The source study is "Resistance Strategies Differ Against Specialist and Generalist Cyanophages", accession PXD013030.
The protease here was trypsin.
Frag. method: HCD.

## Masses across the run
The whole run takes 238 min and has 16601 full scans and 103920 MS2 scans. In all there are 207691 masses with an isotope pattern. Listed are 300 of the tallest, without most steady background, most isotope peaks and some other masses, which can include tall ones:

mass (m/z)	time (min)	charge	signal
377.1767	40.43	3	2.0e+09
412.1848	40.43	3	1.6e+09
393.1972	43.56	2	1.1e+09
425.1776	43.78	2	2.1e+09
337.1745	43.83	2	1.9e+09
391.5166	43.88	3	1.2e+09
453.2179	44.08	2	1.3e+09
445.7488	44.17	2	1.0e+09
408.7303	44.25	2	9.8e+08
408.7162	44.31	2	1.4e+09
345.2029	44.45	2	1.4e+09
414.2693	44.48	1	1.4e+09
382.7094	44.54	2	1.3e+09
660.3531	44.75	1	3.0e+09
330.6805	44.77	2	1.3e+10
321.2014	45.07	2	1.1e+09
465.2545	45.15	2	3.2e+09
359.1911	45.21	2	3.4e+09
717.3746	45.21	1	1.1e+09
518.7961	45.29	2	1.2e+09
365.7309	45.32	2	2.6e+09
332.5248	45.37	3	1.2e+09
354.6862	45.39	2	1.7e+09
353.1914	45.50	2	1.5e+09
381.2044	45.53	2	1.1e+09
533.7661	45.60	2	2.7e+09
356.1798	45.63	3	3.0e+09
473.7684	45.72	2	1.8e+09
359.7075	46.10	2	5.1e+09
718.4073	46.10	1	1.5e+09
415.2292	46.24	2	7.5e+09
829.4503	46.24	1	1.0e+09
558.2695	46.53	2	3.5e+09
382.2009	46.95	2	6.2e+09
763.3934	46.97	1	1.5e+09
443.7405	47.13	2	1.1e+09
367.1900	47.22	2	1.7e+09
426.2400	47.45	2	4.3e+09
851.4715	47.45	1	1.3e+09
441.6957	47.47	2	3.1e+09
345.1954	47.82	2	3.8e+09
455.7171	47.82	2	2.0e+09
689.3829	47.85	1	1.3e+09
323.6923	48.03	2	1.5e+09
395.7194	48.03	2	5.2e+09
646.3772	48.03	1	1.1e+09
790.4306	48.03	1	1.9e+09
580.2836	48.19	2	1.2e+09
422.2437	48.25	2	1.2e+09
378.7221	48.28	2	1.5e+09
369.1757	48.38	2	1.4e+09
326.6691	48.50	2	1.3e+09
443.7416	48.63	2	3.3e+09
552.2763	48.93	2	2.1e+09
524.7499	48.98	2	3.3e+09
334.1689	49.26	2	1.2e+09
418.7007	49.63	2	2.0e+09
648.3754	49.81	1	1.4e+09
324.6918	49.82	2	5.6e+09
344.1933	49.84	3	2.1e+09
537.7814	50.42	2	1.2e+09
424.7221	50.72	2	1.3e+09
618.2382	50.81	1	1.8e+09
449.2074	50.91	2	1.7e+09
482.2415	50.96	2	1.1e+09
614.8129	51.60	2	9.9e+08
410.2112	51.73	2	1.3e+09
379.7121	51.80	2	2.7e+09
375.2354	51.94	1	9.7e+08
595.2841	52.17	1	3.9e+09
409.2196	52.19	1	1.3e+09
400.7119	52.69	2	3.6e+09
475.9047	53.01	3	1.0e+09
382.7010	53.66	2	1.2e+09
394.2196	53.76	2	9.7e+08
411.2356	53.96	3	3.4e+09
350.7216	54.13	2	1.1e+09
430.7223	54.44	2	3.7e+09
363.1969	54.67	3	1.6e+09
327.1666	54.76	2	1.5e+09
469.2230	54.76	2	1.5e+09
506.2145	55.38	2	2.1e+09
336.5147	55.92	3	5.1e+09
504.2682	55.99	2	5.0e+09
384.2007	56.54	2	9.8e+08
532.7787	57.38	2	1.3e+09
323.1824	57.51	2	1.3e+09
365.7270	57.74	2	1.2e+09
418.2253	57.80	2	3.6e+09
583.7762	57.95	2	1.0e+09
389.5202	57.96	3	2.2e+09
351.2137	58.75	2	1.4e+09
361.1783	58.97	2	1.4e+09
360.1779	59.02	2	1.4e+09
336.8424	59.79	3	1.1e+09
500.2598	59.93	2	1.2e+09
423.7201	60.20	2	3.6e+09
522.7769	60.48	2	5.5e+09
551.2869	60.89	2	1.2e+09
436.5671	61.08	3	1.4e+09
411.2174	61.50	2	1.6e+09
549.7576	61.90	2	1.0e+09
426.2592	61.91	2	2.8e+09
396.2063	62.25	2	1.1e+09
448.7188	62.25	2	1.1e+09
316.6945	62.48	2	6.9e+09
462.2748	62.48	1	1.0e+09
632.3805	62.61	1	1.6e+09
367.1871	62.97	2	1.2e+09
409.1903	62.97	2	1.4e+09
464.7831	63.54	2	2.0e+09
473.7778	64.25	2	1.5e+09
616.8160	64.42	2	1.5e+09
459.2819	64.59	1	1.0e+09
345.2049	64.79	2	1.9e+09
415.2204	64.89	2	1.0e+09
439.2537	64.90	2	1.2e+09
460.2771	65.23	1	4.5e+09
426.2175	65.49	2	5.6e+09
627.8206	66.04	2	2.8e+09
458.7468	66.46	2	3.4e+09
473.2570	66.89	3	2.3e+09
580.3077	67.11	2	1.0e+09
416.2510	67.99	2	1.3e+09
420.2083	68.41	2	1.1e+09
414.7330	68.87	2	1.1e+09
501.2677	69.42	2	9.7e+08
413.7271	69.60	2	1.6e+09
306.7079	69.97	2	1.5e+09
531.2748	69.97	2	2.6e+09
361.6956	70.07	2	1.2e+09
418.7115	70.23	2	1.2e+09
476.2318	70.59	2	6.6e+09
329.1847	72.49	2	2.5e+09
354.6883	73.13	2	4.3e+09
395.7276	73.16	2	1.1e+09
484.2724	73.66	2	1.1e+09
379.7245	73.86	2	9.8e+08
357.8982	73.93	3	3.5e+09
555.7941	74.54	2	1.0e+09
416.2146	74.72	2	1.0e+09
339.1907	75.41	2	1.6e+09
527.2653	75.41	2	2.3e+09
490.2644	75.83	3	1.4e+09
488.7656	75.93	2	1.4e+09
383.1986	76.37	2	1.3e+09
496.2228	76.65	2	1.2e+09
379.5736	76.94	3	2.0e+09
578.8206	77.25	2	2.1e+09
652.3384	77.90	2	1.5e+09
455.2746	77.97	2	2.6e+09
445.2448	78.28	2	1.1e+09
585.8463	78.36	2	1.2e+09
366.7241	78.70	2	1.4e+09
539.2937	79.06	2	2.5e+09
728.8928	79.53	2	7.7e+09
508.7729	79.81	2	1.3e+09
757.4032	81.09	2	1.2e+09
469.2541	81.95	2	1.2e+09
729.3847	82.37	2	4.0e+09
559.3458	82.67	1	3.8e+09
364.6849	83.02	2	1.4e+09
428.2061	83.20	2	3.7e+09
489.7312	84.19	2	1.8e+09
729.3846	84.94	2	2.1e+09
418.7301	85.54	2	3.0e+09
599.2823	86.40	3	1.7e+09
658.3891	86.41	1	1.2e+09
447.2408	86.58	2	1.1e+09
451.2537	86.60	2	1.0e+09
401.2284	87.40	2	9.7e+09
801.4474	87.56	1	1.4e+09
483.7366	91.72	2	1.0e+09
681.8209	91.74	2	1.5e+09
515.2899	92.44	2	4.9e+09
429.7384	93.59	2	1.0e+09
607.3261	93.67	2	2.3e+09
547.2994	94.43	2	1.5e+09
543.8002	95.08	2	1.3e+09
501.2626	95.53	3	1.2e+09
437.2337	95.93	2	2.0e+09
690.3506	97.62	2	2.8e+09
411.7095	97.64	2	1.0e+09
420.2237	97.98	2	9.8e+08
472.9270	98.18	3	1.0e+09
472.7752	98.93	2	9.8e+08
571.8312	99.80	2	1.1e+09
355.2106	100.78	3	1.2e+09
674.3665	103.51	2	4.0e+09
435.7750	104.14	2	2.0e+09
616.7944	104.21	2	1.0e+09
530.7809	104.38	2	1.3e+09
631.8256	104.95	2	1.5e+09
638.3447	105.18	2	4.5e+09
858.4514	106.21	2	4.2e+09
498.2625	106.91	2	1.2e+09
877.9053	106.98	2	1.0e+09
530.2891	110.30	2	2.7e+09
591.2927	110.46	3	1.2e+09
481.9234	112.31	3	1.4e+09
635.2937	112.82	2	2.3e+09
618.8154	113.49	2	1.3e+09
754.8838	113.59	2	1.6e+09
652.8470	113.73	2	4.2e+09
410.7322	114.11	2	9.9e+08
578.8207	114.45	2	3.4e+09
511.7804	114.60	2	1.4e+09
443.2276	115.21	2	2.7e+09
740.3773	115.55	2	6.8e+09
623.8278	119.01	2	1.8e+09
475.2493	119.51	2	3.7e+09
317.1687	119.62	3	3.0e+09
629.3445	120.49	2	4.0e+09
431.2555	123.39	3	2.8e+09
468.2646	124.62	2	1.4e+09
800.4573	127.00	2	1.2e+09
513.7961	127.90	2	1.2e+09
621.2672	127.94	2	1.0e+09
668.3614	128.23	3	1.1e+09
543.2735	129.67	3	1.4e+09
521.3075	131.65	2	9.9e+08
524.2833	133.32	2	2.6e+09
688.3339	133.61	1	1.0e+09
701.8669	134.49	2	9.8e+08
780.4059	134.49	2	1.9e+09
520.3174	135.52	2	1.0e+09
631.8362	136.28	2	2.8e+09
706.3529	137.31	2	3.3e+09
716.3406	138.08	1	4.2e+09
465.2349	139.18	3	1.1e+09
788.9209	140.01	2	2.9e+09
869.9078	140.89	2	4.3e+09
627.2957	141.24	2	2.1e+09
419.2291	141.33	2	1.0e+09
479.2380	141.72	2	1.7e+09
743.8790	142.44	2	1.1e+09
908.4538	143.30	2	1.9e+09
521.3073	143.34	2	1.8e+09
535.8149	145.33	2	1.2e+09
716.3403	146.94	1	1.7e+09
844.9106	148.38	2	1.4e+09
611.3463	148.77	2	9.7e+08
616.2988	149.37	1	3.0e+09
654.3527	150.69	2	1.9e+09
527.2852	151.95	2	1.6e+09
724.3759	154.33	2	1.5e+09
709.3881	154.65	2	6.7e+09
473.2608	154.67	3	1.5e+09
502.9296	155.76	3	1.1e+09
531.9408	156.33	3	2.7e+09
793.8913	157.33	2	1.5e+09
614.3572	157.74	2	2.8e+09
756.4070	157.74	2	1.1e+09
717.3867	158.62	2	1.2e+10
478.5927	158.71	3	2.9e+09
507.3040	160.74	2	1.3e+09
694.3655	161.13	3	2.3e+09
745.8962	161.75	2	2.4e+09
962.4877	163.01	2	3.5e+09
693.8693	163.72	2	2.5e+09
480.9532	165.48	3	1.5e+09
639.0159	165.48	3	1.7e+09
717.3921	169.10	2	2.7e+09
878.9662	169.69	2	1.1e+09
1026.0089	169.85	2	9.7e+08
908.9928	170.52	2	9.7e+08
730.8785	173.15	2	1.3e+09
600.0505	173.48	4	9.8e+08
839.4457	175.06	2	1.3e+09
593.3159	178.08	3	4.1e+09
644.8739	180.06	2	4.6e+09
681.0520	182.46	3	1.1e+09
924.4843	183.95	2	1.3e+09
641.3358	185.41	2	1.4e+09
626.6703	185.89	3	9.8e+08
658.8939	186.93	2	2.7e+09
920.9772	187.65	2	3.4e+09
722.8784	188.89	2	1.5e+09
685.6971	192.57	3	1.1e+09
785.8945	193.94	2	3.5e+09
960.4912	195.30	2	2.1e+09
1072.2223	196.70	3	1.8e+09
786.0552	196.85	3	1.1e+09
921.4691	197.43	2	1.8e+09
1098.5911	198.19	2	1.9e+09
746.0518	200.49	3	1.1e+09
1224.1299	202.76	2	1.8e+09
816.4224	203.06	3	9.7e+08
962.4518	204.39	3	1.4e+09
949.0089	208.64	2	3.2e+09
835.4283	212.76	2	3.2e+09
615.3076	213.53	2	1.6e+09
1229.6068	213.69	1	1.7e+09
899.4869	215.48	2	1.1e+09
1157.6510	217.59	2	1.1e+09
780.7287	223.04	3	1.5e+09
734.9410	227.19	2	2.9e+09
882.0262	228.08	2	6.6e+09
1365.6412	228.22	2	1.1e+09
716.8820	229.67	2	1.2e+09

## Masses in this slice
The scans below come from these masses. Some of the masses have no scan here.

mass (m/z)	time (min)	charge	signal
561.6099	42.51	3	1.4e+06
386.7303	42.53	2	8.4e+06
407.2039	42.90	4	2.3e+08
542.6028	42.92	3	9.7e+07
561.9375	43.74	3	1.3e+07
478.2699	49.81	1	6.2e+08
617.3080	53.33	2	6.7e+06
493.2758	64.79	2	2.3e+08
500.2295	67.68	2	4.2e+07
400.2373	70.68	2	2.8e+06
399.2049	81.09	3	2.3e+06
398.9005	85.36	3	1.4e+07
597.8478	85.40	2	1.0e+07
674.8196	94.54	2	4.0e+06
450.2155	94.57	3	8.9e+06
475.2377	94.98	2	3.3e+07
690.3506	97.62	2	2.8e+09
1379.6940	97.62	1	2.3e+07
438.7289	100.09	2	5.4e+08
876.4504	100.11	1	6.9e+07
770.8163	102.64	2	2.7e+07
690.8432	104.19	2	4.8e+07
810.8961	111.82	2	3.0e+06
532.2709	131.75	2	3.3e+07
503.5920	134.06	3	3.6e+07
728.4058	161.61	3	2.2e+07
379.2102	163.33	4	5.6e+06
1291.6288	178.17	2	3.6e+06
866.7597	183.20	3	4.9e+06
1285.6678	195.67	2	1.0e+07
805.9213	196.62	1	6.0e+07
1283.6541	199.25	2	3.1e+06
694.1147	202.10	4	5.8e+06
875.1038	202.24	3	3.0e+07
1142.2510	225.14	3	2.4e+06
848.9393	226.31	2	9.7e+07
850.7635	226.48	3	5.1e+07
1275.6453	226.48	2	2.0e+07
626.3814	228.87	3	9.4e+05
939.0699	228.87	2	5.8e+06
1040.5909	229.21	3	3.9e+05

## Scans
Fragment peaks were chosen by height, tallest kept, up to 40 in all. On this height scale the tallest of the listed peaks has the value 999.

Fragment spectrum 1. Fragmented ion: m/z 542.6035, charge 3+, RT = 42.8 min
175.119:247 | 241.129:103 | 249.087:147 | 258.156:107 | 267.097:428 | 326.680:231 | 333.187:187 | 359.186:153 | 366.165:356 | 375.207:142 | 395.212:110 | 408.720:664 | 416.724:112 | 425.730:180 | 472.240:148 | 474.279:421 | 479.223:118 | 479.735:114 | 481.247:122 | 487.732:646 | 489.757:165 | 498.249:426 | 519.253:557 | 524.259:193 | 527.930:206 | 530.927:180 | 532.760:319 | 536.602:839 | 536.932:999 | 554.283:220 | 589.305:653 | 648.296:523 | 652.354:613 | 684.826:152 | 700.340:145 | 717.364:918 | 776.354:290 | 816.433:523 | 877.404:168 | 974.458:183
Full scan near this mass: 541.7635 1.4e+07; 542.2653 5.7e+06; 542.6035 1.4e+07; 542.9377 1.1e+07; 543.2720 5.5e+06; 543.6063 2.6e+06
Peak assignments: {"175.12": "y1", "333.19": "y3", "519.25": "y5", "648.30": "y6", "776.35": "y7", "877.40": "y8", "974.46": "y9", "487.73": "y9^2+", "684.83": "y12^2+", "258.16": "b2", "395.21": "b3", "524.26": "b4", "652.35": "b5", "326.68": "b5^2+", "375.21": "b6^2+", "425.73": "b7^2+", "489.76": "b8^2+", "554.28": "b9^2+", "479.22": "y9-NH3^2+", "241.13": "b2-NH3", "416.72": "b7-H2O^2+", "481.25": "b8-NH3^2+", "536.60": "prec-H2O^3+", "536.93": "prec-NH3^3+"}
Putative peptide: TRHEKPTQEGETGR, almost certain

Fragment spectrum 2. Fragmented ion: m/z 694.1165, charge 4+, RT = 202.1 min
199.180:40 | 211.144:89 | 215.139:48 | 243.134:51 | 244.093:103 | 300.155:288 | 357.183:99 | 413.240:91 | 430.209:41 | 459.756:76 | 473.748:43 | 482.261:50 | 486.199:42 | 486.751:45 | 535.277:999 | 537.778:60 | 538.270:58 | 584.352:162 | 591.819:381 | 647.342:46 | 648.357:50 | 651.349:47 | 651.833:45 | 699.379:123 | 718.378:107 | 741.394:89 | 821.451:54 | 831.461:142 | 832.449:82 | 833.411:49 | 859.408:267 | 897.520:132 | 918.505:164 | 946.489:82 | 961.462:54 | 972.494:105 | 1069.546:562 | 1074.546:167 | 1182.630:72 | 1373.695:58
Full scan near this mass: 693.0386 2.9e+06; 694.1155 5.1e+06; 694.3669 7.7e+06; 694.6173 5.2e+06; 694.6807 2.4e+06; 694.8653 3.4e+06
Peak assignments: none made
Putative peptide: unassigned

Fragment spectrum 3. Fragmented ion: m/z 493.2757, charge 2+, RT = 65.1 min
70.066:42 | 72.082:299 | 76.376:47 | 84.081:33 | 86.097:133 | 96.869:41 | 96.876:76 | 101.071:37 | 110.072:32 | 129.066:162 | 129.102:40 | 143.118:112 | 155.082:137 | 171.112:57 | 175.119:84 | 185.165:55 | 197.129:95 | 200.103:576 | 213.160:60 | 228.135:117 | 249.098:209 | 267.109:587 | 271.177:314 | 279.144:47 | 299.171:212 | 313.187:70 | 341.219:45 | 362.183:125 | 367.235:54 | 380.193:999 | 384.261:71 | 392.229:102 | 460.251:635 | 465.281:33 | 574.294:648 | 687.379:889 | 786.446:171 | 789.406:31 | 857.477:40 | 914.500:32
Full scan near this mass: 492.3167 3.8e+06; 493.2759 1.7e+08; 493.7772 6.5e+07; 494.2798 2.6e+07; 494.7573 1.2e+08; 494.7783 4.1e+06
Peak assignments: {"175.12": "y1", "460.25": "y4", "574.29": "y5", "687.38": "y6", "786.45": "y7", "857.48": "y8", "914.50": "y9", "129.07": "b2", "200.10": "b3", "299.17": "b4", "101.07": "a2", "271.18": "a4", "143.12": "internal AV-CO", "171.11": "internal AV", "185.17": "internal VL-CO", "213.16": "internal VL", "228.14": "internal LN", "341.22": "internal GAVL", "70.07": "P immonium", "72.08": "V immonium", "86.10": "L/I immonium"}
Putative peptide: AGAVLNPSTR, almost certain

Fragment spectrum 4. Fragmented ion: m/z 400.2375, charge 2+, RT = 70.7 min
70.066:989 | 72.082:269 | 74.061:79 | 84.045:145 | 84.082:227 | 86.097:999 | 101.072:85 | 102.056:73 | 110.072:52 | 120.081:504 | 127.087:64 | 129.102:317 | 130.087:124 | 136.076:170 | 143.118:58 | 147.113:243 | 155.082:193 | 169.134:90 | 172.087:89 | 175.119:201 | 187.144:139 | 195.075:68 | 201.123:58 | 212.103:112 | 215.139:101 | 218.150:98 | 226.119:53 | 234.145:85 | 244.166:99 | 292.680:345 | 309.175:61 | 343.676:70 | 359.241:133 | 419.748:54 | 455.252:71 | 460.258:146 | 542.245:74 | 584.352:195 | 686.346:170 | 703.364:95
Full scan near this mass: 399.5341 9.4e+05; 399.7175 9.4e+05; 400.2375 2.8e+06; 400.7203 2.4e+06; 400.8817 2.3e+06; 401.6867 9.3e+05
Peak assignments: none made
Putative peptide: none found

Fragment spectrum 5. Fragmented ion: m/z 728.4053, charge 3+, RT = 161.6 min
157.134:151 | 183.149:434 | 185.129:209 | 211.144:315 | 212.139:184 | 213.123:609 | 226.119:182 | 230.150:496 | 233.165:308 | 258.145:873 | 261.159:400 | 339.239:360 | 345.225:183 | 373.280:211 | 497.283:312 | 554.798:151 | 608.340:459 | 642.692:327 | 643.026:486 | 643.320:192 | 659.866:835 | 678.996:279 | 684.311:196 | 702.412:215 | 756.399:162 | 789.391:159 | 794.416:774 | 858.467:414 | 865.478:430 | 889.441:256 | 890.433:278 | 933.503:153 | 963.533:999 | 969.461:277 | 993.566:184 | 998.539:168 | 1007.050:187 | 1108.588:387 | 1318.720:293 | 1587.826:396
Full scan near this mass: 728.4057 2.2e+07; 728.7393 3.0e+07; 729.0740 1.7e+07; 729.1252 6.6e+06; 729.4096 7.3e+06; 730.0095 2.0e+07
Peak assignments: {"373.28": "y3", "993.57": "y8", "497.28": "y8^2+", "1108.59": "y9", "554.80": "y9^2+", "1318.72": "y11", "659.87": "y11^2+", "1587.83": "y14", "794.42": "y14^2+", "858.47": "y15^2+", "963.53": "y17^2+", "642.69": "y17^3+", "1007.05": "y18^2+", "258.15": "b2", "865.48": "b8", "998.54": "y18-NH3^2+", "230.15": "a2", "183.15": "internal PI-CO", "211.14": "internal PI", "339.24": "internal PIK", "608.34": "internal PIKPGD", "643.03": "y17^3+ isotope"}
Putative peptide: [Carbamidomethyl]-LSPIKPGDPIDYKDVDLLK, more likely than not

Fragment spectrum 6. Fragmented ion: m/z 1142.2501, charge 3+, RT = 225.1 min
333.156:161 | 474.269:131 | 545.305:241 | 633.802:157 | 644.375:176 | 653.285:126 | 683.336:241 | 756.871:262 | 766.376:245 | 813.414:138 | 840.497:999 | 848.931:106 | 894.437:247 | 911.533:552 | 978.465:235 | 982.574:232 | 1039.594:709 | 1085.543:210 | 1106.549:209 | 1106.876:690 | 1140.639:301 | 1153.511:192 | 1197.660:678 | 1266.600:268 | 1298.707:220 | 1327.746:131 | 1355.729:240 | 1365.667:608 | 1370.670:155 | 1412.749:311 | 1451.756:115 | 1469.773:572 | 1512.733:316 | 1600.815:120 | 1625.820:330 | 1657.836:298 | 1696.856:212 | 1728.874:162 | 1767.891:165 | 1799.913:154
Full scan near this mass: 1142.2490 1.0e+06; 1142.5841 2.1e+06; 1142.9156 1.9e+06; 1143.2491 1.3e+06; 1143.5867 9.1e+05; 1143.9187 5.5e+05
Peak assignments: {"474.27": "y4", "545.31": "y5", "644.38": "y6", "840.50": "y8", "911.53": "y9", "982.57": "y10", "1039.59": "y11", "1140.64": "y12", "1197.66": "y13", "1298.71": "y14", "1355.73": "y15", "1412.75": "y16", "1469.77": "y17", "1600.82": "y18", "1657.84": "y19", "1728.87": "y20", "1799.91": "y21", "653.29": "b6", "766.38": "b7", "894.44": "b8", "1153.51": "b11", "1266.60": "b12", "633.80": "b12^2+", "1365.67": "b13", "683.34": "b13^2+", "1512.73": "b14", "756.87": "b14^2+", "1625.82": "b15", "813.41": "b15^2+", "1696.86": "b16", "848.93": "b16^2+", "1767.89": "b17", "1451.76": "y17-H2O"}
Putative peptide: TDLHDALQGSDLVFIAAGMGGGTGTGAAPVVAEVAR, almost certain

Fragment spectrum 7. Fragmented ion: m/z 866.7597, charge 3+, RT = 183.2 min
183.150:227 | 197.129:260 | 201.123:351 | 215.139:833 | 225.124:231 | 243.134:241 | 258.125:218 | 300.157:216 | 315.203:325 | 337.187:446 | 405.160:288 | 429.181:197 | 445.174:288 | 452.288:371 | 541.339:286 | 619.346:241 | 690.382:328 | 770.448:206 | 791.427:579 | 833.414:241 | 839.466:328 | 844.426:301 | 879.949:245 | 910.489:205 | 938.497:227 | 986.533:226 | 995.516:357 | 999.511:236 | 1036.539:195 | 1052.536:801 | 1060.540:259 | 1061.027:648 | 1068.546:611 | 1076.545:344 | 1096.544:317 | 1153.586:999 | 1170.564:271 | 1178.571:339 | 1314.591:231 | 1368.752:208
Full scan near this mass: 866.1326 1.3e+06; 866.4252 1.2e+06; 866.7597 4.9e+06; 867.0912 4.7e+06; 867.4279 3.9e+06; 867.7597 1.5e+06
Peak assignments: {"619.35": "y6", "690.38": "y7", "791.43": "y8", "938.50": "y9", "995.52": "y10", "1052.54": "y11", "1153.59": "y12", "833.41": "y16^2+", "1068.55": "y20^2+", "1178.57": "y22^2+", "243.13": "b2", "300.16": "b3", "1036.54": "y20-CH4SO^2+", "225.12": "b2-H2O", "445.17": "b4-H2O", "1314.59": "b11-H2O", "215.14": "a2", "201.12": "internal LS"}
Putative peptide: ELGM[Dioxidation]PIIM[Oxidation]HDFITGGFTANTGLSK, less likely

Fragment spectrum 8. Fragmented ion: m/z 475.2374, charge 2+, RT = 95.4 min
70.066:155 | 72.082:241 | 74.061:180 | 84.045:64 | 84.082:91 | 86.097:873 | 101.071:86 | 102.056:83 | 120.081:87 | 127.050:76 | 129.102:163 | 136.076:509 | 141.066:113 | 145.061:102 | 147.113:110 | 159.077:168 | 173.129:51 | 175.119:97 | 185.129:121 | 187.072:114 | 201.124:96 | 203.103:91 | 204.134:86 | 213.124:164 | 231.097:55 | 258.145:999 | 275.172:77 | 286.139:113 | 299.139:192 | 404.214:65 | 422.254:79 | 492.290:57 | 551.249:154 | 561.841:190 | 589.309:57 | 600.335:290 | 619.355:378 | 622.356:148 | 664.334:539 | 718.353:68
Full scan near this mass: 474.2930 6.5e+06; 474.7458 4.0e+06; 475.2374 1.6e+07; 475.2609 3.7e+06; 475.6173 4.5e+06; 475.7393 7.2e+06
Peak assignments: {"147.11": "y1", "204.13": "y2", "275.17": "y3", "404.21": "y4", "551.25": "y5", "664.33": "y6", "286.14": "b2", "129.10": "y1-H2O", "600.34": "y6-CH4SO", "145.06": "a1", "258.15": "a2", "84.05": "E-H2O immonium", "84.08": "K-NH3 immonium", "86.10": "L/I immonium", "102.06": "E immonium"}
Putative peptide: [Carbamidomethyl]-DILM[Oxidation]EAGK, about even or D[Carbamidomethyl]ILM[Oxidation]EAGK, less likely
The site of the modification is ambiguous.

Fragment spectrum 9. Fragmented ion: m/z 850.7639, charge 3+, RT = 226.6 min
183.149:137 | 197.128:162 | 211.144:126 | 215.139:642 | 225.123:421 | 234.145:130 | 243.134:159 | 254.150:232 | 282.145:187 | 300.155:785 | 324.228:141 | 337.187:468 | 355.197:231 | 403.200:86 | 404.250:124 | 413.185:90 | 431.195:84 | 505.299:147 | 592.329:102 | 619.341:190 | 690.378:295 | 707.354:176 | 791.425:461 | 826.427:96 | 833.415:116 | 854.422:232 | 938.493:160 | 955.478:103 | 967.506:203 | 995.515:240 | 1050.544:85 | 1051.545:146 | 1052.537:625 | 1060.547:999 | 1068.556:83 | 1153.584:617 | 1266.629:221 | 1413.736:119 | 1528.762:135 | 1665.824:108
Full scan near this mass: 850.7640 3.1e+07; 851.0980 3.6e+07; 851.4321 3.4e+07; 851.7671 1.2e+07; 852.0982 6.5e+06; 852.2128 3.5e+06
Peak assignments: {"234.15": "y2", "404.25": "y4", "505.30": "y5", "619.34": "y6", "690.38": "y7", "791.43": "y8", "938.49": "y9", "995.52": "y10", "1052.54": "y11", "1153.58": "y12", "1413.74": "y14", "1528.76": "y15", "1665.82": "y16", "833.42": "y16^2+", "955.48": "y18^2+", "1060.55": "y20^2+", "243.13": "b2", "300.16": "b3", "431.20": "b4", "1051.55": "y20-H2O^2+", "225.12": "b2-H2O", "282.15": "b3-H2O", "413.19": "b4-H2O", "215.14": "a2", "403.20": "a4", "183.15": "internal PI-CO", "211.14": "internal PI", "324.23": "internal PII", "592.33": "internal PIIMH", "707.35": "internal PIIMHD"}
Putative peptide: ELGMPIIMHDFITGGFTANTGLSK, almost certain

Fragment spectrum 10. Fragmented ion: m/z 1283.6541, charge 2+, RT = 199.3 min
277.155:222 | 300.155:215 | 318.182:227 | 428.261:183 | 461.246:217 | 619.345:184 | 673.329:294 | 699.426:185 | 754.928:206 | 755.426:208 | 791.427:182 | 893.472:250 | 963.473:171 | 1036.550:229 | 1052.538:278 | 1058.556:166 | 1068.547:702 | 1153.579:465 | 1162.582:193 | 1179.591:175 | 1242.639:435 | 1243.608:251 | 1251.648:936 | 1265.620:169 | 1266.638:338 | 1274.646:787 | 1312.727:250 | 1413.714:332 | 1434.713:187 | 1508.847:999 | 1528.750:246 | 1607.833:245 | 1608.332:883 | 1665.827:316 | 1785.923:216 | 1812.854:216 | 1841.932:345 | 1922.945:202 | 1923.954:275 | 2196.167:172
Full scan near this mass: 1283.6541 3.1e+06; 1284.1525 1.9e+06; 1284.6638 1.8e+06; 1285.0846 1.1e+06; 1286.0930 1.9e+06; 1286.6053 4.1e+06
Relative to scan 9, the neutral mass is about 16.02 Da heavier. Shared peaks include scan 9's b3, y6, y8, y11, y12, y15 and y16. Moved by the same mass, divided by the ion's charge: that scan's y18^2+ to 963.47, y20^2+ to 1068.55.
Peak assignments: {"619.35": "y6", "791.43": "y8", "1052.54": "y11", "1153.58": "y12", "1528.75": "y15", "1665.83": "y16", "1812.85": "y17", "963.47": "y18^2+", "1068.55": "y20^2+", "1162.58": "y22^2+", "300.16": "b3", "1413.71": "b12", "1036.55": "y20-CH4SO^2+", "1251.65": "prec-CH4SO^2+", "1274.65": "prec-H2O^2+"}
Putative peptide: ELGMPIIM[Oxidation]HDFITGGFTANTGLSK, highly likely

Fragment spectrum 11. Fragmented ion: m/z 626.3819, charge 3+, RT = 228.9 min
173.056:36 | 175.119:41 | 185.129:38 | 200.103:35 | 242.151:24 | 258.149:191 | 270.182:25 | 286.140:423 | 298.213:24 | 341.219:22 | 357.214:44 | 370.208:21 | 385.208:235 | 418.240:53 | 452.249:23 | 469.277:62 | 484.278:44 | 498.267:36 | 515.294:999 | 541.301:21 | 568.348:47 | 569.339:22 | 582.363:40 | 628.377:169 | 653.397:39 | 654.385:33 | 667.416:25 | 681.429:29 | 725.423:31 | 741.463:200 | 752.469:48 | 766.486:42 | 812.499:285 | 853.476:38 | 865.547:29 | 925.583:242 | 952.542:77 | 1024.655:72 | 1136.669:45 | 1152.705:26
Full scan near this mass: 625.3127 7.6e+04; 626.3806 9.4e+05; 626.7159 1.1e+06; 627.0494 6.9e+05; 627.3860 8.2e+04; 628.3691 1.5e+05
Peak assignments: {"175.12": "y1", "418.24": "y4", "515.29": "y5", "258.15": "y5^2+", "628.38": "y6", "741.46": "y7", "812.50": "y8", "925.58": "y9", "1024.66": "y10", "1152.71": "y11", "173.06": "b2", "286.14": "b3", "385.21": "b4", "484.28": "b5", "541.30": "b6", "654.39": "b7", "725.42": "b8", "853.48": "b9", "952.54": "b10", "1136.67": "b12", "498.27": "y5-NH3", "568.35": "y11-NH3^2+", "357.21": "a4", "185.13": "internal LA", "200.10": "internal AQ", "242.15": "internal GLA", "270.18": "internal GLV", "298.21": "internal LAL", "341.22": "internal QVL", "370.21": "internal GLAQ"}
Putative peptide: DGLVVGLAQVLALIPGVSR, almost certain

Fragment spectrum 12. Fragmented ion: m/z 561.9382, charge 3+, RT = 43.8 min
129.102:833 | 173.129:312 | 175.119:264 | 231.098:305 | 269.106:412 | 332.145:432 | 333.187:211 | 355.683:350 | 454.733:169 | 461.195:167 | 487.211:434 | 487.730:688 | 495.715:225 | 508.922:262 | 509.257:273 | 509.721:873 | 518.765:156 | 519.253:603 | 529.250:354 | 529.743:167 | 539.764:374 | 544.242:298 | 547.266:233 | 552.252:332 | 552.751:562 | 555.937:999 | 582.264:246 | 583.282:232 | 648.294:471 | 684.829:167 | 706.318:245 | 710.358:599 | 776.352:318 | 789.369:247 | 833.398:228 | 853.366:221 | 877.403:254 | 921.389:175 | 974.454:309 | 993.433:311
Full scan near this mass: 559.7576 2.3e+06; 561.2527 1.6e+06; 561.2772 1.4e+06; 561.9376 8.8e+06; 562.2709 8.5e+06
Peak assignments: none made
Putative peptide: none found

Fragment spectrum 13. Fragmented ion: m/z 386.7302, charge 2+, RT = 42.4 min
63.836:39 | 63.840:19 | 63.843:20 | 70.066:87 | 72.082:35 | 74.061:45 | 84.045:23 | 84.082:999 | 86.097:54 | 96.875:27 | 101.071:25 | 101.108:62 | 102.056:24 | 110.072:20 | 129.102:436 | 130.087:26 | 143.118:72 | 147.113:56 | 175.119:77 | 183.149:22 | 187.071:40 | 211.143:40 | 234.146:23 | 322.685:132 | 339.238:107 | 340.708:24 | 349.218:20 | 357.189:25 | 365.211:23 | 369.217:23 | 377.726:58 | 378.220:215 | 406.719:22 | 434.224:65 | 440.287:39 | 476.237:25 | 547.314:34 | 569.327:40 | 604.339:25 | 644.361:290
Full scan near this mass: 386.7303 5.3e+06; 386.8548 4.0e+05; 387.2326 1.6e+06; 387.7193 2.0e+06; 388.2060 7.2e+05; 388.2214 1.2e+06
Peak assignments: {"434.22": "y4", "547.31": "y5", "644.36": "y6", "322.69": "y6^2+", "339.24": "b3", "349.22": "b6^2+", "187.07": "y2-H2O", "340.71": "b6-NH3^2+", "101.11": "a1", "377.73": "prec-H2O^2+", "378.22": "prec-NH3^2+", "440.29": "internal PLKT", "569.33": "internal PLKTE", "70.07": "P immonium", "74.06": "T immonium", "84.05": "E-H2O immonium", "84.08": "K-NH3 immonium", "86.10": "L/I immonium", "102.06": "E immonium"}
Putative peptide: KPLKTEG, highly likely

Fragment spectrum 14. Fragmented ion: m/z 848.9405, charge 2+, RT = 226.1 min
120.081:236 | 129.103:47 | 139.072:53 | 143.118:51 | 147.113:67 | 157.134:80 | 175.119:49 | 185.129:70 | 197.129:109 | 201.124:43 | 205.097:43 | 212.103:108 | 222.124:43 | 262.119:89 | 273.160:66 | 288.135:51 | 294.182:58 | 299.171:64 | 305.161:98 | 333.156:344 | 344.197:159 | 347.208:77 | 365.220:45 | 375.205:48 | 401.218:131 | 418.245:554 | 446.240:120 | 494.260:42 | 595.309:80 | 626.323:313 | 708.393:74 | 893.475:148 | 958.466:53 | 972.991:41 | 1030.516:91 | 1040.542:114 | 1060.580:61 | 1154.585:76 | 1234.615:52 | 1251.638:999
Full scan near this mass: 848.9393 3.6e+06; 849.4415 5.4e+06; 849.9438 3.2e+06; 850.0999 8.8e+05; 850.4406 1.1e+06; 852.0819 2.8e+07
Peak assignments: {"147.11": "y1", "294.18": "y2", "365.22": "y3", "494.26": "y4", "595.31": "y5", "708.39": "y6", "893.48": "y8", "1040.54": "y9", "1154.59": "y10", "1251.64": "y11", "626.32": "y11^2+", "333.16": "b4", "446.24": "b5", "129.10": "y1-H2O", "347.21": "y3-H2O", "1234.62": "y11-NH3", "305.16": "a4", "418.25": "a5", "205.10": "internal GF", "212.10": "internal PN", "262.12": "internal NF", "299.17": "internal GQL", "375.21": "internal GFGL", "120.08": "F immonium"}
Putative peptide: AGFGLPNFGQLTEAFK, almost certain

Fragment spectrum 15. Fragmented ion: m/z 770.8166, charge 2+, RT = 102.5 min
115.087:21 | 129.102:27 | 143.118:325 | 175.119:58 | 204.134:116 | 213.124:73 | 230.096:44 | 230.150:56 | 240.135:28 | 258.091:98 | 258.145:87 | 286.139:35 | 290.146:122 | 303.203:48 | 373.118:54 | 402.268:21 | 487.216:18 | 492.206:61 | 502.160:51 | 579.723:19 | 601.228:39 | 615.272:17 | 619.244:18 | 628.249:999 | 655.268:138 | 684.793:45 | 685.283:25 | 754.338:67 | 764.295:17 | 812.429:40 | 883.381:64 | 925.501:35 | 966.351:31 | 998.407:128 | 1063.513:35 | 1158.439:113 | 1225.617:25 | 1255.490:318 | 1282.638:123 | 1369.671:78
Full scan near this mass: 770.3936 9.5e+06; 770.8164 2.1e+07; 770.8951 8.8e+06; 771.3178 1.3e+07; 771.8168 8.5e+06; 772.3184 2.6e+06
Peak assignments: {"175.12": "y1", "290.15": "y2", "492.21": "y4", "655.27": "y5", "754.34": "y6", "883.38": "y7", "998.41": "y8", "1158.44": "y9", "579.72": "y9^2+", "1255.49": "y10", "628.25": "y10^2+", "684.79": "y11^2+", "286.14": "b3", "619.24": "y10-H2O^2+", "258.15": "a3", "230.10": "internal PC[Carbamidomethyl]-CO", "258.09": "internal PC[Carbamidomethyl]", "373.12": "internal PC[Carbamidomethyl]D", "502.16": "internal PC[Carbamidomethyl]DE", "601.23": "internal PC[Carbamidomethyl]DEV", "764.30": "internal PC[Carbamidomethyl]DEVY"}
Putative peptide: GDIPC[Carbamidomethyl]DEVYSDDR, almost certain

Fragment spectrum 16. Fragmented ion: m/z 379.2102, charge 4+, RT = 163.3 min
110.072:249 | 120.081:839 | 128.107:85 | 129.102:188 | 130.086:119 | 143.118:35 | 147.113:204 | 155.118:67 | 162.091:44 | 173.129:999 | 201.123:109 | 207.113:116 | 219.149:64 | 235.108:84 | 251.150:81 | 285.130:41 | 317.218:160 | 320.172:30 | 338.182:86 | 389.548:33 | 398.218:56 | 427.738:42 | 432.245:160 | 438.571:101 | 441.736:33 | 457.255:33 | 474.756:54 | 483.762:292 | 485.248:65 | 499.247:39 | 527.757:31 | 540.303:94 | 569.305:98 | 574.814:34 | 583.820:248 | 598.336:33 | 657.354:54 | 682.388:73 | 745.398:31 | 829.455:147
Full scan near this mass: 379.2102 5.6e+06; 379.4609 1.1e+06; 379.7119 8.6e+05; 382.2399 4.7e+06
Peak assignments: {"147.11": "y1", "317.22": "y3", "432.25": "y4", "569.31": "y5", "682.39": "y6", "829.46": "y7", "483.76": "y8^2+", "540.30": "y9^2+", "583.82": "y10^2+", "389.55": "y10^3+", "657.35": "y11^2+", "438.57": "y11^3+", "201.12": "b2", "129.10": "y1-H2O", "130.09": "y1-NH3", "574.81": "y10-H2O^2+", "173.13": "a2", "207.11": "internal FS-CO", "235.11": "internal FS", "251.15": "internal LH", "320.17": "internal SLH-H2O", "338.18": "internal SLH", "398.22": "internal LHF", "485.25": "internal FSLH", "110.07": "H immonium", "120.08": "F immonium"}
Putative peptide: TVFSLHFLHN[Deamidated]GIK, almost certain

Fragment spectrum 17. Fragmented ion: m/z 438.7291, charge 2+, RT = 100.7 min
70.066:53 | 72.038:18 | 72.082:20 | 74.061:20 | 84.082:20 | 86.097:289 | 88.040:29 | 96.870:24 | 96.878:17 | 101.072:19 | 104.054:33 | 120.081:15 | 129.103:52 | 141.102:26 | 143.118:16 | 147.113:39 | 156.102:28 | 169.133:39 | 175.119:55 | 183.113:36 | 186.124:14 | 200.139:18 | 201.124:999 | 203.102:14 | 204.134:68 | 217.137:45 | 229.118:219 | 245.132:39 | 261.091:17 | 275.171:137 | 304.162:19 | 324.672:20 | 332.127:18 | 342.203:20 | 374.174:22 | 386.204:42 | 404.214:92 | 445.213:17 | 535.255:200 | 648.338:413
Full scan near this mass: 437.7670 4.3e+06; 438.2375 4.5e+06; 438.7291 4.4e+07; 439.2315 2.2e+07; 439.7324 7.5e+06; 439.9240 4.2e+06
Peak assignments: {"147.11": "y1", "204.13": "y2", "275.17": "y3", "404.21": "y4", "535.26": "y5", "648.34": "y6", "324.67": "y6^2+", "229.12": "b2", "342.20": "b3", "129.10": "y1-H2O", "186.12": "y2-H2O", "386.20": "y4-H2O", "88.04": "a1", "201.12": "a2", "217.14": "internal LM-CO", "245.13": "internal LM", "261.09": "internal ME", "332.13": "internal MEA", "374.17": "internal LME", "445.21": "internal LMEA", "84.08": "K-NH3 immonium", "86.10": "L/I immonium", "104.05": "M immonium"}
Putative peptide: DILMEAGK, almost certain

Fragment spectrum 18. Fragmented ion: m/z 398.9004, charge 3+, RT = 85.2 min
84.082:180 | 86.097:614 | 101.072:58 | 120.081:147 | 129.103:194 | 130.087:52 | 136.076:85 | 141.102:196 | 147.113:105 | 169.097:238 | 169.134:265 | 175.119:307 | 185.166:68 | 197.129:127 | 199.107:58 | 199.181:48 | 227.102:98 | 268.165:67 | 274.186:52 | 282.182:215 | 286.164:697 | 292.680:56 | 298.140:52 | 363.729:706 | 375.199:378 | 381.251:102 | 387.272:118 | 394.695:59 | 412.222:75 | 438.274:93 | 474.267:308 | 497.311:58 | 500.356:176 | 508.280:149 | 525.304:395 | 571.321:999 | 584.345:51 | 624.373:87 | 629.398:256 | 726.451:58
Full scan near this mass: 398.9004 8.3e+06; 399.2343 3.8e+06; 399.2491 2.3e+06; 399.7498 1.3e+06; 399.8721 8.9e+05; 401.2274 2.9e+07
Peak assignments: {"175.12": "y1", "375.20": "y3", "474.27": "y4", "571.32": "y5", "286.16": "y5^2+", "412.22": "b4", "525.30": "b5", "624.37": "b6", "227.10": "b2-NH3", "508.28": "b5-NH3", "497.31": "a5", "141.10": "internal PA-CO", "169.10": "internal PA", "169.13": "internal VP-CO", "197.13": "internal VP", "268.17": "internal PVA", "282.18": "internal PAL", "381.25": "internal PALV", "84.08": "K-NH3 immonium", "86.10": "L/I immonium"}
Putative peptide: DKPALVPVAER, almost certain

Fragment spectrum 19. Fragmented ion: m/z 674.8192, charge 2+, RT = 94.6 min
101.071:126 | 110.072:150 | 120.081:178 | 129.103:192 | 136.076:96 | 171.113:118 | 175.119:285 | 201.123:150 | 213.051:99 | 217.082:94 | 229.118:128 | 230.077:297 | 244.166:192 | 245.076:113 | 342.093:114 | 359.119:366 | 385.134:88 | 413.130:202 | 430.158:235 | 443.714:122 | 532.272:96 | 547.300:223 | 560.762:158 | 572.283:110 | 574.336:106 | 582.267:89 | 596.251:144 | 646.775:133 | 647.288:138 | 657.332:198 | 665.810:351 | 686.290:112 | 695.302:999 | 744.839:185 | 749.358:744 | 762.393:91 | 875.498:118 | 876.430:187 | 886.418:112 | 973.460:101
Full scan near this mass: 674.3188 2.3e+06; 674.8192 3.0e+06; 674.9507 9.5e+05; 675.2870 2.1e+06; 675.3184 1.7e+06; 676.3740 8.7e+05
Peak assignments: {"175.12": "y1", "749.36": "y6", "886.42": "y7", "443.71": "y7^2+", "560.76": "y9^2+", "229.12": "b2", "582.27": "b5-H2O", "201.12": "a2", "665.81": "prec-H2O^2+", "110.07": "H immonium", "120.08": "F immonium"}
Putative peptide: EVFSHPEFSNR, almost certain

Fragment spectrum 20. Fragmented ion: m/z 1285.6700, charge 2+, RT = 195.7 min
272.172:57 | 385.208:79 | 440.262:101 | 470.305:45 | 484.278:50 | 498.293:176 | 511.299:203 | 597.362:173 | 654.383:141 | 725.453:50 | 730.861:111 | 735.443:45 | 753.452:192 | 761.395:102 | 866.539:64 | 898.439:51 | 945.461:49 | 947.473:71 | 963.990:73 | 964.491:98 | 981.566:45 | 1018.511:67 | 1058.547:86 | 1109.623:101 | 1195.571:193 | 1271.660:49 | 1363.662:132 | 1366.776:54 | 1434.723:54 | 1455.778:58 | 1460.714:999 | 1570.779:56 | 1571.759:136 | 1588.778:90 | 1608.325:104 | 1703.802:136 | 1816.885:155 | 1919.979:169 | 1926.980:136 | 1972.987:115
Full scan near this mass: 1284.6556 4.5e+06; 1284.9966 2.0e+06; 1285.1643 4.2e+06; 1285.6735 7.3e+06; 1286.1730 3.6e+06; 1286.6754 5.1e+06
Peak assignments: {"272.17": "y2", "440.26": "y4", "511.30": "y5", "898.44": "y9", "1195.57": "y12", "1363.66": "y14", "1460.71": "y15", "730.86": "y15^2+", "1588.78": "y16", "1703.80": "y17", "1816.89": "y18", "1972.99": "y20", "385.21": "b4", "498.29": "b5", "597.36": "b6", "654.38": "b7", "753.45": "b8", "866.54": "b9", "981.57": "b10", "1109.62": "b11", "1571.76": "y16-NH3", "735.44": "b8-H2O", "1926.98": "b20-NH3", "725.45": "a8"}
Putative peptide: GVDLLVGVLDQPPAPAESNADAPAPR selected as M+1, almost certain

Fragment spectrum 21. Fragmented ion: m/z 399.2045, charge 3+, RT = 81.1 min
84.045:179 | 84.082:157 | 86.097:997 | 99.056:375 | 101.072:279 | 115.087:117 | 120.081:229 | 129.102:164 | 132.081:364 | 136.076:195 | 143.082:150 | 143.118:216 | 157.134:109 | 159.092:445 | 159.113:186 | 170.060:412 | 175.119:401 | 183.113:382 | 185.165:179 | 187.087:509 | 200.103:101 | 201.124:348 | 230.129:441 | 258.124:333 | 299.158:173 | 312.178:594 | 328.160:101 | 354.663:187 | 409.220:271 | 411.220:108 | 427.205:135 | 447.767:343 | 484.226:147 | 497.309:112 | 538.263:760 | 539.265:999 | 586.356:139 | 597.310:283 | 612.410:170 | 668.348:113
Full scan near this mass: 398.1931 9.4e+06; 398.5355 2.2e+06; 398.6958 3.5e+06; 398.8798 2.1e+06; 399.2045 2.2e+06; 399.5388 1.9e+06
Peak assignments: {"175.12": "y1", "312.18": "y2", "427.21": "y3", "597.31": "y5", "299.16": "y5^2+", "668.35": "y6", "200.10": "internal AAG", "84.05": "Q-NH3 immonium", "86.10": "L/I immonium", "101.07": "Q immonium", "159.09": "W immonium"}
Putative peptide: WQAAAAGLDHR, almost certain

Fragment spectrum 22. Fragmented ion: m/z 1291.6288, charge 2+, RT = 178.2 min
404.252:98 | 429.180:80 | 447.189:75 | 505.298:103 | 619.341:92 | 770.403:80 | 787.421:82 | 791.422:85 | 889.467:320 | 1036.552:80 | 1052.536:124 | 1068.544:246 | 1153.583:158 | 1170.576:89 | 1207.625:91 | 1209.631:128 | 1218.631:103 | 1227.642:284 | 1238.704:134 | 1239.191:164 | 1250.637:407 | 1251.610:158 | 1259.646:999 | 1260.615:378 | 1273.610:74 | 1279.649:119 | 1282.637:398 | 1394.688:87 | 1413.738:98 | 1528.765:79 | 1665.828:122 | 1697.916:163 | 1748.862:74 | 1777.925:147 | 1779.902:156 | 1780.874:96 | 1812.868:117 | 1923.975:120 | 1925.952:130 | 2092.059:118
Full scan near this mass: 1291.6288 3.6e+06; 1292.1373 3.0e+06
Compared with scan 10, this peptide measures about 15.95 Da heavier. Recurring here: scan 10's y6, y8, y11, y12, y15, y16, y17 and y20^2+. Moved by the same mass, divided by the ion's charge: that scan's y22^2+ to 1170.58.
Peak assignments: {"404.25": "y4", "505.30": "y5", "619.34": "y6", "791.42": "y8", "1052.54": "y11", "1153.58": "y12", "1413.74": "y14", "1528.77": "y15", "1665.83": "y16", "1812.87": "y17", "1925.95": "y18", "1068.54": "y20^2+", "1170.58": "y22^2+", "447.19": "b4", "770.40": "b7", "1748.86": "y17-CH4SO", "429.18": "b4-H2O", "1282.64": "prec-H2O^2+"}
Putative peptide: ELGM[Oxidation]PIIM[Oxidation]HDFITGGFTANTGLSK, highly likely

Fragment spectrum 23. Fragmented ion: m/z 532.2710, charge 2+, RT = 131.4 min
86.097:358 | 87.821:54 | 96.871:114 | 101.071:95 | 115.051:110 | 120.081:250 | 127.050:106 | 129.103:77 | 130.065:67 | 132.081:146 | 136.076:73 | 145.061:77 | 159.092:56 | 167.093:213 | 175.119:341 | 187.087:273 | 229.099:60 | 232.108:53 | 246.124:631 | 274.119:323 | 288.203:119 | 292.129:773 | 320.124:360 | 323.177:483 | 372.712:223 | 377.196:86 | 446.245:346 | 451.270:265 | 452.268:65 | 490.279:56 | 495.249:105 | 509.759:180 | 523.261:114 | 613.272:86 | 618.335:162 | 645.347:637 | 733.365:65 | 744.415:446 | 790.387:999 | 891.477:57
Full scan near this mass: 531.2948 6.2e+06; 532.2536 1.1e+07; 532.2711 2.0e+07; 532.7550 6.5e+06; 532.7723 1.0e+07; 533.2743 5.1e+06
Peak assignments: none made
Putative peptide: not identified

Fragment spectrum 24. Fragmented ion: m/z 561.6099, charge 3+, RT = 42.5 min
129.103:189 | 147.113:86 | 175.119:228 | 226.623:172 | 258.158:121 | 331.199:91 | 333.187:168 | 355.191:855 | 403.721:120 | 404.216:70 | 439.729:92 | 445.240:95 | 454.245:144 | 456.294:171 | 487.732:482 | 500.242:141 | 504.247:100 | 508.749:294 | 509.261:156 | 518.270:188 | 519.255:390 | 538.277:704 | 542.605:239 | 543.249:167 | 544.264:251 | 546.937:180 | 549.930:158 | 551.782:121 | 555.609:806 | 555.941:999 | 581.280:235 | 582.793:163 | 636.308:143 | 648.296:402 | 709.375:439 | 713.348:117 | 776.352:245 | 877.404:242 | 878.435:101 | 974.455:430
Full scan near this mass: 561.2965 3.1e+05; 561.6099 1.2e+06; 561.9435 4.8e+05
Compared with scan 1, this peptide measures about 57.02 Da heavier. Recurring here: that scan's y1, y3, y5, y6, y7, y8, y9 and y9^2+. Shifted by that mass, divided by the ion's charge: scan 1's b4 to 581.28, b5 to 709.38, b5^2+ to 355.19, b6^2+ to 403.72, b7^2+ to 454.25.
Peak assignments: {"175.12": "y1", "333.19": "y3", "519.26": "y5", "648.30": "y6", "776.35": "y7", "877.40": "y8", "974.46": "y9", "487.73": "y9^2+", "551.78": "y10^2+", "226.62": "b3^2+", "581.28": "b4", "709.38": "b5", "355.19": "b5^2+", "403.72": "b6^2+", "454.25": "b7^2+", "518.27": "b8^2+", "582.79": "b9^2+", "445.24": "b7-H2O^2+", "509.26": "b8-H2O^2+", "555.61": "prec-H2O^3+", "555.94": "prec-NH3^3+"}
Putative peptide: [Carbamidomethyl]-TRHEKPTQEGETGR, about even or TRH[Carbamidomethyl]EKPTQEGETGR, less likely
The site of the modification is ambiguous.

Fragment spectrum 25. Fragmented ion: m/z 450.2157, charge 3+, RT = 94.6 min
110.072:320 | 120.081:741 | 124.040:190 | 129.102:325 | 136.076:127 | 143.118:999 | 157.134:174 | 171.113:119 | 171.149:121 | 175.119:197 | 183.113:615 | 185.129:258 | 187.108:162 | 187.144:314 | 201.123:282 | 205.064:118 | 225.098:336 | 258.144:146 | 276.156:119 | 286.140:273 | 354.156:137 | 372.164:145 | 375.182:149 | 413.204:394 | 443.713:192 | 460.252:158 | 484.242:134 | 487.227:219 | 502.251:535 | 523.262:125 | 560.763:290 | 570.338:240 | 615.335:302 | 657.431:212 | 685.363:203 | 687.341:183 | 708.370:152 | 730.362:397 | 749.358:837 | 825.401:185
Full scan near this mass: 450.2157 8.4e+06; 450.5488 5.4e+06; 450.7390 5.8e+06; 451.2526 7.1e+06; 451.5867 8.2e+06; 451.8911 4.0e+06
Same neutral mass as scan 19, in a different charge state and at about the same time. Shared peaks include scan 19's y1, y6, y7^2+ and y9^2+.
Peak assignments: {"175.12": "y1", "523.26": "y4", "749.36": "y6", "375.18": "y6^2+", "443.71": "y7^2+", "560.76": "y9^2+", "487.23": "b8^2+", "201.12": "a2", "354.16": "internal FSH-H2O", "372.16": "internal FSH", "110.07": "H immonium", "120.08": "F immonium"}
Putative peptide: EVFSHPEFSNR, almost certain

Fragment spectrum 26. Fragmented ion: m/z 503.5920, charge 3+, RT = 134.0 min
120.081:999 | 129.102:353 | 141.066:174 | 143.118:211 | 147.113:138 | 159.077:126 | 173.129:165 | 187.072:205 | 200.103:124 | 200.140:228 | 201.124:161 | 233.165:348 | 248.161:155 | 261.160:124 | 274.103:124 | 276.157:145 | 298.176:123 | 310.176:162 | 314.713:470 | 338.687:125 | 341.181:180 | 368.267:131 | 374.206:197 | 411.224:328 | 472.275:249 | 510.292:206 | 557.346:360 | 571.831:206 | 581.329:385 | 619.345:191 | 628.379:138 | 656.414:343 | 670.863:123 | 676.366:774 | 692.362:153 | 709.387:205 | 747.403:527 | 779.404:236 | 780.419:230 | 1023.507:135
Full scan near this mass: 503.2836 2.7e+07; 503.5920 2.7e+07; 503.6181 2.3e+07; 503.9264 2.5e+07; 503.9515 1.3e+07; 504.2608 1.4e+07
Peak assignments: none made
Putative peptide: no reliable match

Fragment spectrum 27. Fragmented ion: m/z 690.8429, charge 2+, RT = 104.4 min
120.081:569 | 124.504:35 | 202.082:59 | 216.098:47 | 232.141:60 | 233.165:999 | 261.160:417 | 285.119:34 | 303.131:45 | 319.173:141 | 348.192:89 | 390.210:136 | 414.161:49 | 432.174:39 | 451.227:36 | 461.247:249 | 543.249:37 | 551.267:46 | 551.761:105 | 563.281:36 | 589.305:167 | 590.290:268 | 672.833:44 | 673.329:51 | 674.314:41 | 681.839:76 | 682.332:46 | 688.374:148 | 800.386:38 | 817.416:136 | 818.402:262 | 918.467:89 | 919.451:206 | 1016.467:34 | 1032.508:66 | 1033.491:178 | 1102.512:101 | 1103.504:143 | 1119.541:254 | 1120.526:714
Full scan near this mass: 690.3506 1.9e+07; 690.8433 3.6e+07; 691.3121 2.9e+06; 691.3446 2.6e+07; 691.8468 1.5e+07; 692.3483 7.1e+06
Peak assignments: {"232.14": "y2", "319.17": "y3", "390.21": "y4", "461.25": "y5", "590.29": "y6", "818.40": "y8", "919.45": "y9", "1033.49": "y10", "1120.53": "y11", "261.16": "b2", "348.19": "b3", "563.28": "b5", "800.39": "y8-H2O", "451.23": "y9-H2O^2+", "1016.47": "y10-NH3", "1102.51": "y11-H2O", "1103.50": "y11-NH3", "551.76": "y11-H2O^2+", "674.31": "b6-H2O", "233.17": "a2", "681.84": "prec-H2O^2+", "682.33": "prec-NH3^2+", "202.08": "internal SN", "216.10": "internal NT", "285.12": "internal SNT-H2O", "303.13": "internal SNT", "432.17": "internal SNTE", "120.08": "F immonium"}
Putative peptide: FLSNTEVQ[Deamidated]AASGR, about even or FLSN[Deamidated]TEVQAASGR, less likely
The site of the modification is ambiguous.

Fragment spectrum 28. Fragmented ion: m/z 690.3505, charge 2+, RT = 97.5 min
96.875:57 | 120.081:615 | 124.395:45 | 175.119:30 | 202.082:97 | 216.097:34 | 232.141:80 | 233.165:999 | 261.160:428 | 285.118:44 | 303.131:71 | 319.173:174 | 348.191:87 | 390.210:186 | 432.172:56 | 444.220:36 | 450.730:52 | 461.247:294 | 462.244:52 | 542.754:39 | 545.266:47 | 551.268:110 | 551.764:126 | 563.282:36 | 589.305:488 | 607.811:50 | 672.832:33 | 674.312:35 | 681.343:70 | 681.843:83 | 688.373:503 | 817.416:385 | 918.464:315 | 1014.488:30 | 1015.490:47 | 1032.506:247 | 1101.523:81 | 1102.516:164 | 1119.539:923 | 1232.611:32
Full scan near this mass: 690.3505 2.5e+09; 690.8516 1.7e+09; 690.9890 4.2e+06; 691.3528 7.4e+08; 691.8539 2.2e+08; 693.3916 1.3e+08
Peak assignments: {"175.12": "y1", "232.14": "y2", "319.17": "y3", "390.21": "y4", "461.25": "y5", "589.31": "y6", "688.37": "y7", "817.42": "y8", "918.46": "y9", "1032.51": "y10", "1119.54": "y11", "261.16": "b2", "348.19": "b3", "563.28": "b5", "450.73": "y9-H2O^2+", "1014.49": "y10-H2O", "1015.49": "y10-NH3", "1101.52": "y11-H2O", "1102.52": "y11-NH3", "551.27": "y11-H2O^2+", "551.76": "y11-NH3^2+", "607.81": "y12-H2O^2+", "444.22": "b4-H2O", "545.27": "b5-H2O", "674.31": "b6-H2O", "233.17": "a2", "681.34": "prec-H2O^2+", "202.08": "internal SN", "216.10": "internal NT", "285.12": "internal SNT-H2O", "303.13": "internal SNT", "432.17": "internal SNTE", "120.08": "F immonium", "681.84": "prec-H2O^2+ isotope"}
Putative peptide: FLSNTEVQAASGR, almost certain

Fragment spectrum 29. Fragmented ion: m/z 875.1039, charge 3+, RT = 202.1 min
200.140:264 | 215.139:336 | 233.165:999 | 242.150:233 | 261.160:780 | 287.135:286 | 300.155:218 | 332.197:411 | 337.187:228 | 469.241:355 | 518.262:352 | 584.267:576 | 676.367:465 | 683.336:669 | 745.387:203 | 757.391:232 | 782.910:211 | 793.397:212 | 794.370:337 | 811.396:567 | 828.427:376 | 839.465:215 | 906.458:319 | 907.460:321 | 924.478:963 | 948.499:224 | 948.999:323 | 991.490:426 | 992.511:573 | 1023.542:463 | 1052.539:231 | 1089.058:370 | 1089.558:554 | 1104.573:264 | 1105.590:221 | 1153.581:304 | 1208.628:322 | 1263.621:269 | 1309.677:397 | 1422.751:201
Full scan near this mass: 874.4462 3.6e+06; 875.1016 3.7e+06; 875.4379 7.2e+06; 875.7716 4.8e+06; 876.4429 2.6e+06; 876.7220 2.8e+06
Peak assignments: {"1052.54": "y11", "1153.58": "y12", "1089.06": "y20^2+", "300.16": "b3", "518.26": "y11-NH3^2+", "215.14": "a2", "1089.56": "y20^2+ isotope"}
Putative peptide: ELGM[Oxidation]PIIMH[Carbamidomethyl]DFITGGFTANTGLSK, less likely or ELGM[Oxidation]PIIMHD[Carbamidomethyl]FITGGFTANTGLSK, less likely
The site of the modification is ambiguous.

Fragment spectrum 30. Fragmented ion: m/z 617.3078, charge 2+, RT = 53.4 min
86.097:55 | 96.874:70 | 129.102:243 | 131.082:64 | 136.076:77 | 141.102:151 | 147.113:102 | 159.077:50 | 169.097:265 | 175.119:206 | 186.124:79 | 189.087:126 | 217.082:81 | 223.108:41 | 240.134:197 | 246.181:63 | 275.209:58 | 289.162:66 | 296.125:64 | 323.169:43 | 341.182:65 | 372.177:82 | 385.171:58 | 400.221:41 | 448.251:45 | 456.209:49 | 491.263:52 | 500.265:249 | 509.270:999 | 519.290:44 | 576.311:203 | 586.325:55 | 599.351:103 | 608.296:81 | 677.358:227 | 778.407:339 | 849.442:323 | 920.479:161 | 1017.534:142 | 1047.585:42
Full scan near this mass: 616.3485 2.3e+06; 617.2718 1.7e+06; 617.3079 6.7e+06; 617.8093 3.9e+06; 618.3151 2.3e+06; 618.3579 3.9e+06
Peak assignments: {"175.12": "y1", "448.25": "y4", "519.29": "y5", "576.31": "y6", "677.36": "y7", "778.41": "y8", "849.44": "y9", "920.48": "y10", "1017.53": "y11", "509.27": "y11^2+", "217.08": "b2", "385.17": "b4", "456.21": "b5", "500.27": "y11-H2O^2+", "296.13": "b3-H2O", "189.09": "a2", "608.30": "prec-H2O^2+", "131.08": "internal TG-CO", "141.10": "internal PA-CO", "159.08": "internal TG", "169.10": "internal PA", "240.13": "internal PAA", "341.18": "internal TPAA"}
Putative peptide: DTPAATTGATTAR, almost certain

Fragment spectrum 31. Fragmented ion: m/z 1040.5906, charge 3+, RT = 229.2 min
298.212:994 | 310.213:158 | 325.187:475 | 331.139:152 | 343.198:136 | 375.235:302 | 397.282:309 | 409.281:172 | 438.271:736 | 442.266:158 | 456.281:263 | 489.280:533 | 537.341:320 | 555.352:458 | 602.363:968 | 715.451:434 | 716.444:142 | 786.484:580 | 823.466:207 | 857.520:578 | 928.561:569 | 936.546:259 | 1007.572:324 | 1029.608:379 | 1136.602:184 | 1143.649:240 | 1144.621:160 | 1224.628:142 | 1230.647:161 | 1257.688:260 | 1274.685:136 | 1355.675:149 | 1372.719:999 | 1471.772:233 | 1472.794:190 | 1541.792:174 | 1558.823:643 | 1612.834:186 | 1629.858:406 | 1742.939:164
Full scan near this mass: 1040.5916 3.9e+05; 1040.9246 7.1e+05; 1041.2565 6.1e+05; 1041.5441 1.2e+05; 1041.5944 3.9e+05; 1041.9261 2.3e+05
Peak assignments: {"375.24": "y3", "489.28": "y4", "602.36": "y5", "715.45": "y6", "786.48": "y7", "857.52": "y8", "928.56": "y9", "1029.61": "y10", "1143.65": "y11", "1257.69": "y12", "1372.72": "y13", "1558.82": "y15", "1629.86": "y16", "1742.94": "y17", "298.21": "b3", "397.28": "b4", "555.35": "b6", "1541.79": "y15-NH3", "1612.83": "y16-NH3", "1274.69": "y25-NH3^2+", "537.34": "b6-H2O", "310.21": "internal PVL", "343.20": "internal ALAS", "409.28": "internal PVLV"}
Putative peptide: ALLVSAPVLVLDDALASVDNNTAAAILNSIR, highly likely

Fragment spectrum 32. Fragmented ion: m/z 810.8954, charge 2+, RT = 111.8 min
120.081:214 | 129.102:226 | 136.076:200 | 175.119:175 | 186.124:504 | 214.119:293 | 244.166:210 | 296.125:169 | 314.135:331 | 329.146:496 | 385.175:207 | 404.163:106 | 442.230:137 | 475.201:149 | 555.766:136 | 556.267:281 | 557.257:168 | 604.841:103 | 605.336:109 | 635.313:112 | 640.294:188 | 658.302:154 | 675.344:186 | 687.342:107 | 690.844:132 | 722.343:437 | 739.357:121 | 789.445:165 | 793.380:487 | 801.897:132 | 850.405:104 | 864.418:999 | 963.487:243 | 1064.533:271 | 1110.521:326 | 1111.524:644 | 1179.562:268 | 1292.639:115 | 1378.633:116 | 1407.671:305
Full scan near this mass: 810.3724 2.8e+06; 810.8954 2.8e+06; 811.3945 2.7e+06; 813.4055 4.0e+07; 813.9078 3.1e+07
Peak assignments: {"175.12": "y1", "635.31": "y6", "722.34": "y7", "793.38": "y8", "864.42": "y9", "963.49": "y10", "1064.53": "y11", "1179.56": "y12", "1292.64": "y13", "1407.67": "y14", "214.12": "b2", "329.15": "b3", "442.23": "b4", "557.26": "b5", "658.30": "b6", "640.29": "b6-H2O", "739.36": "b7-H2O", "186.12": "a2", "801.90": "prec-H2O^2+"}
Putative peptide: [Carbamidomethyl]-GVDLDTVAASSTSNAR, more likely than not

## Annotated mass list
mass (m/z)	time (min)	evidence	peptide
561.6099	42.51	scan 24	[Carbamidomethyl]-TRHEKPTQEGETGR (site uncertain)
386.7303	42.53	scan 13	KPLKTEG
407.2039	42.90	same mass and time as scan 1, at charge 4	TRHEKPTQEGETGR
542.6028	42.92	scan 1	TRHEKPTQEGETGR
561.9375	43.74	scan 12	unlabelled
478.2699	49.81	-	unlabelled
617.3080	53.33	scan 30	DTPAATTGATTAR
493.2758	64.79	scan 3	AGAVLNPSTR
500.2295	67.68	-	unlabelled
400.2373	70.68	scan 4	unlabelled
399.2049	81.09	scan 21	WQAAAAGLDHR
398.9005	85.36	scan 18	DKPALVPVAER
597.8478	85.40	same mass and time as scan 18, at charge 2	DKPALVPVAER
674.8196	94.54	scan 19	EVFSHPEFSNR
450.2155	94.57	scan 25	EVFSHPEFSNR
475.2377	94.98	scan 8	[Carbamidomethyl]-DILM[Oxidation]EAGK (uncertain)
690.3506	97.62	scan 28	FLSNTEVQAASGR
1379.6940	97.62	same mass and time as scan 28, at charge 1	FLSNTEVQAASGR
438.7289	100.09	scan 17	DILMEAGK
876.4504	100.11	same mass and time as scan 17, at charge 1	DILMEAGK
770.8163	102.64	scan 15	GDIPC[Carbamidomethyl]DEVYSDDR
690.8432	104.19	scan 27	FLSNTEVQ[Deamidated]AASGR (only a guess)
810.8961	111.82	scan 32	[Carbamidomethyl]-GVDLDTVAASSTSNAR (uncertain)
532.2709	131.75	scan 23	unlabelled
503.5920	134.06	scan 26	unlabelled
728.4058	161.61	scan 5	[Carbamidomethyl]-LSPIKPGDPIDYKDVDLLK (uncertain)
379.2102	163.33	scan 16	TVFSLHFLHN[Deamidated]GIK
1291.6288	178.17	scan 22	ELGM[Oxidation]PIIM[Oxidation]HDFITGGFTANTGLSK
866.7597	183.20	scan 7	ELGM[Dioxidation]PIIM[Oxidation]HDFITGGFTANTGLSK (only a guess)
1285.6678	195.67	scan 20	GVDLLVGVLDQPPAPAESNADAPAPR selected as M+1
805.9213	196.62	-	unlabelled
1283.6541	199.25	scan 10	ELGMPIIM[Oxidation]HDFITGGFTANTGLSK
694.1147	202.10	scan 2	unlabelled
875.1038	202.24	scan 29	ELGM[Oxidation]PIIMH[Carbamidomethyl]DFITGGFTANTGLSK (only a guess)
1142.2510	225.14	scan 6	TDLHDALQGSDLVFIAAGMGGGTGTGAAPVVAEVAR
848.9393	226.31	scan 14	AGFGLPNFGQLTEAFK
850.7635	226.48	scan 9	ELGMPIIMHDFITGGFTANTGLSK
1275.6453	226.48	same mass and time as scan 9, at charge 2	ELGMPIIMHDFITGGFTANTGLSK
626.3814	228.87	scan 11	DGLVVGLAQVLALIPGVSR
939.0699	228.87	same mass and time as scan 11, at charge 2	DGLVVGLAQVLALIPGVSR
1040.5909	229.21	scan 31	ALLVSAPVLVLDDALASVDNNTAAAILNSIR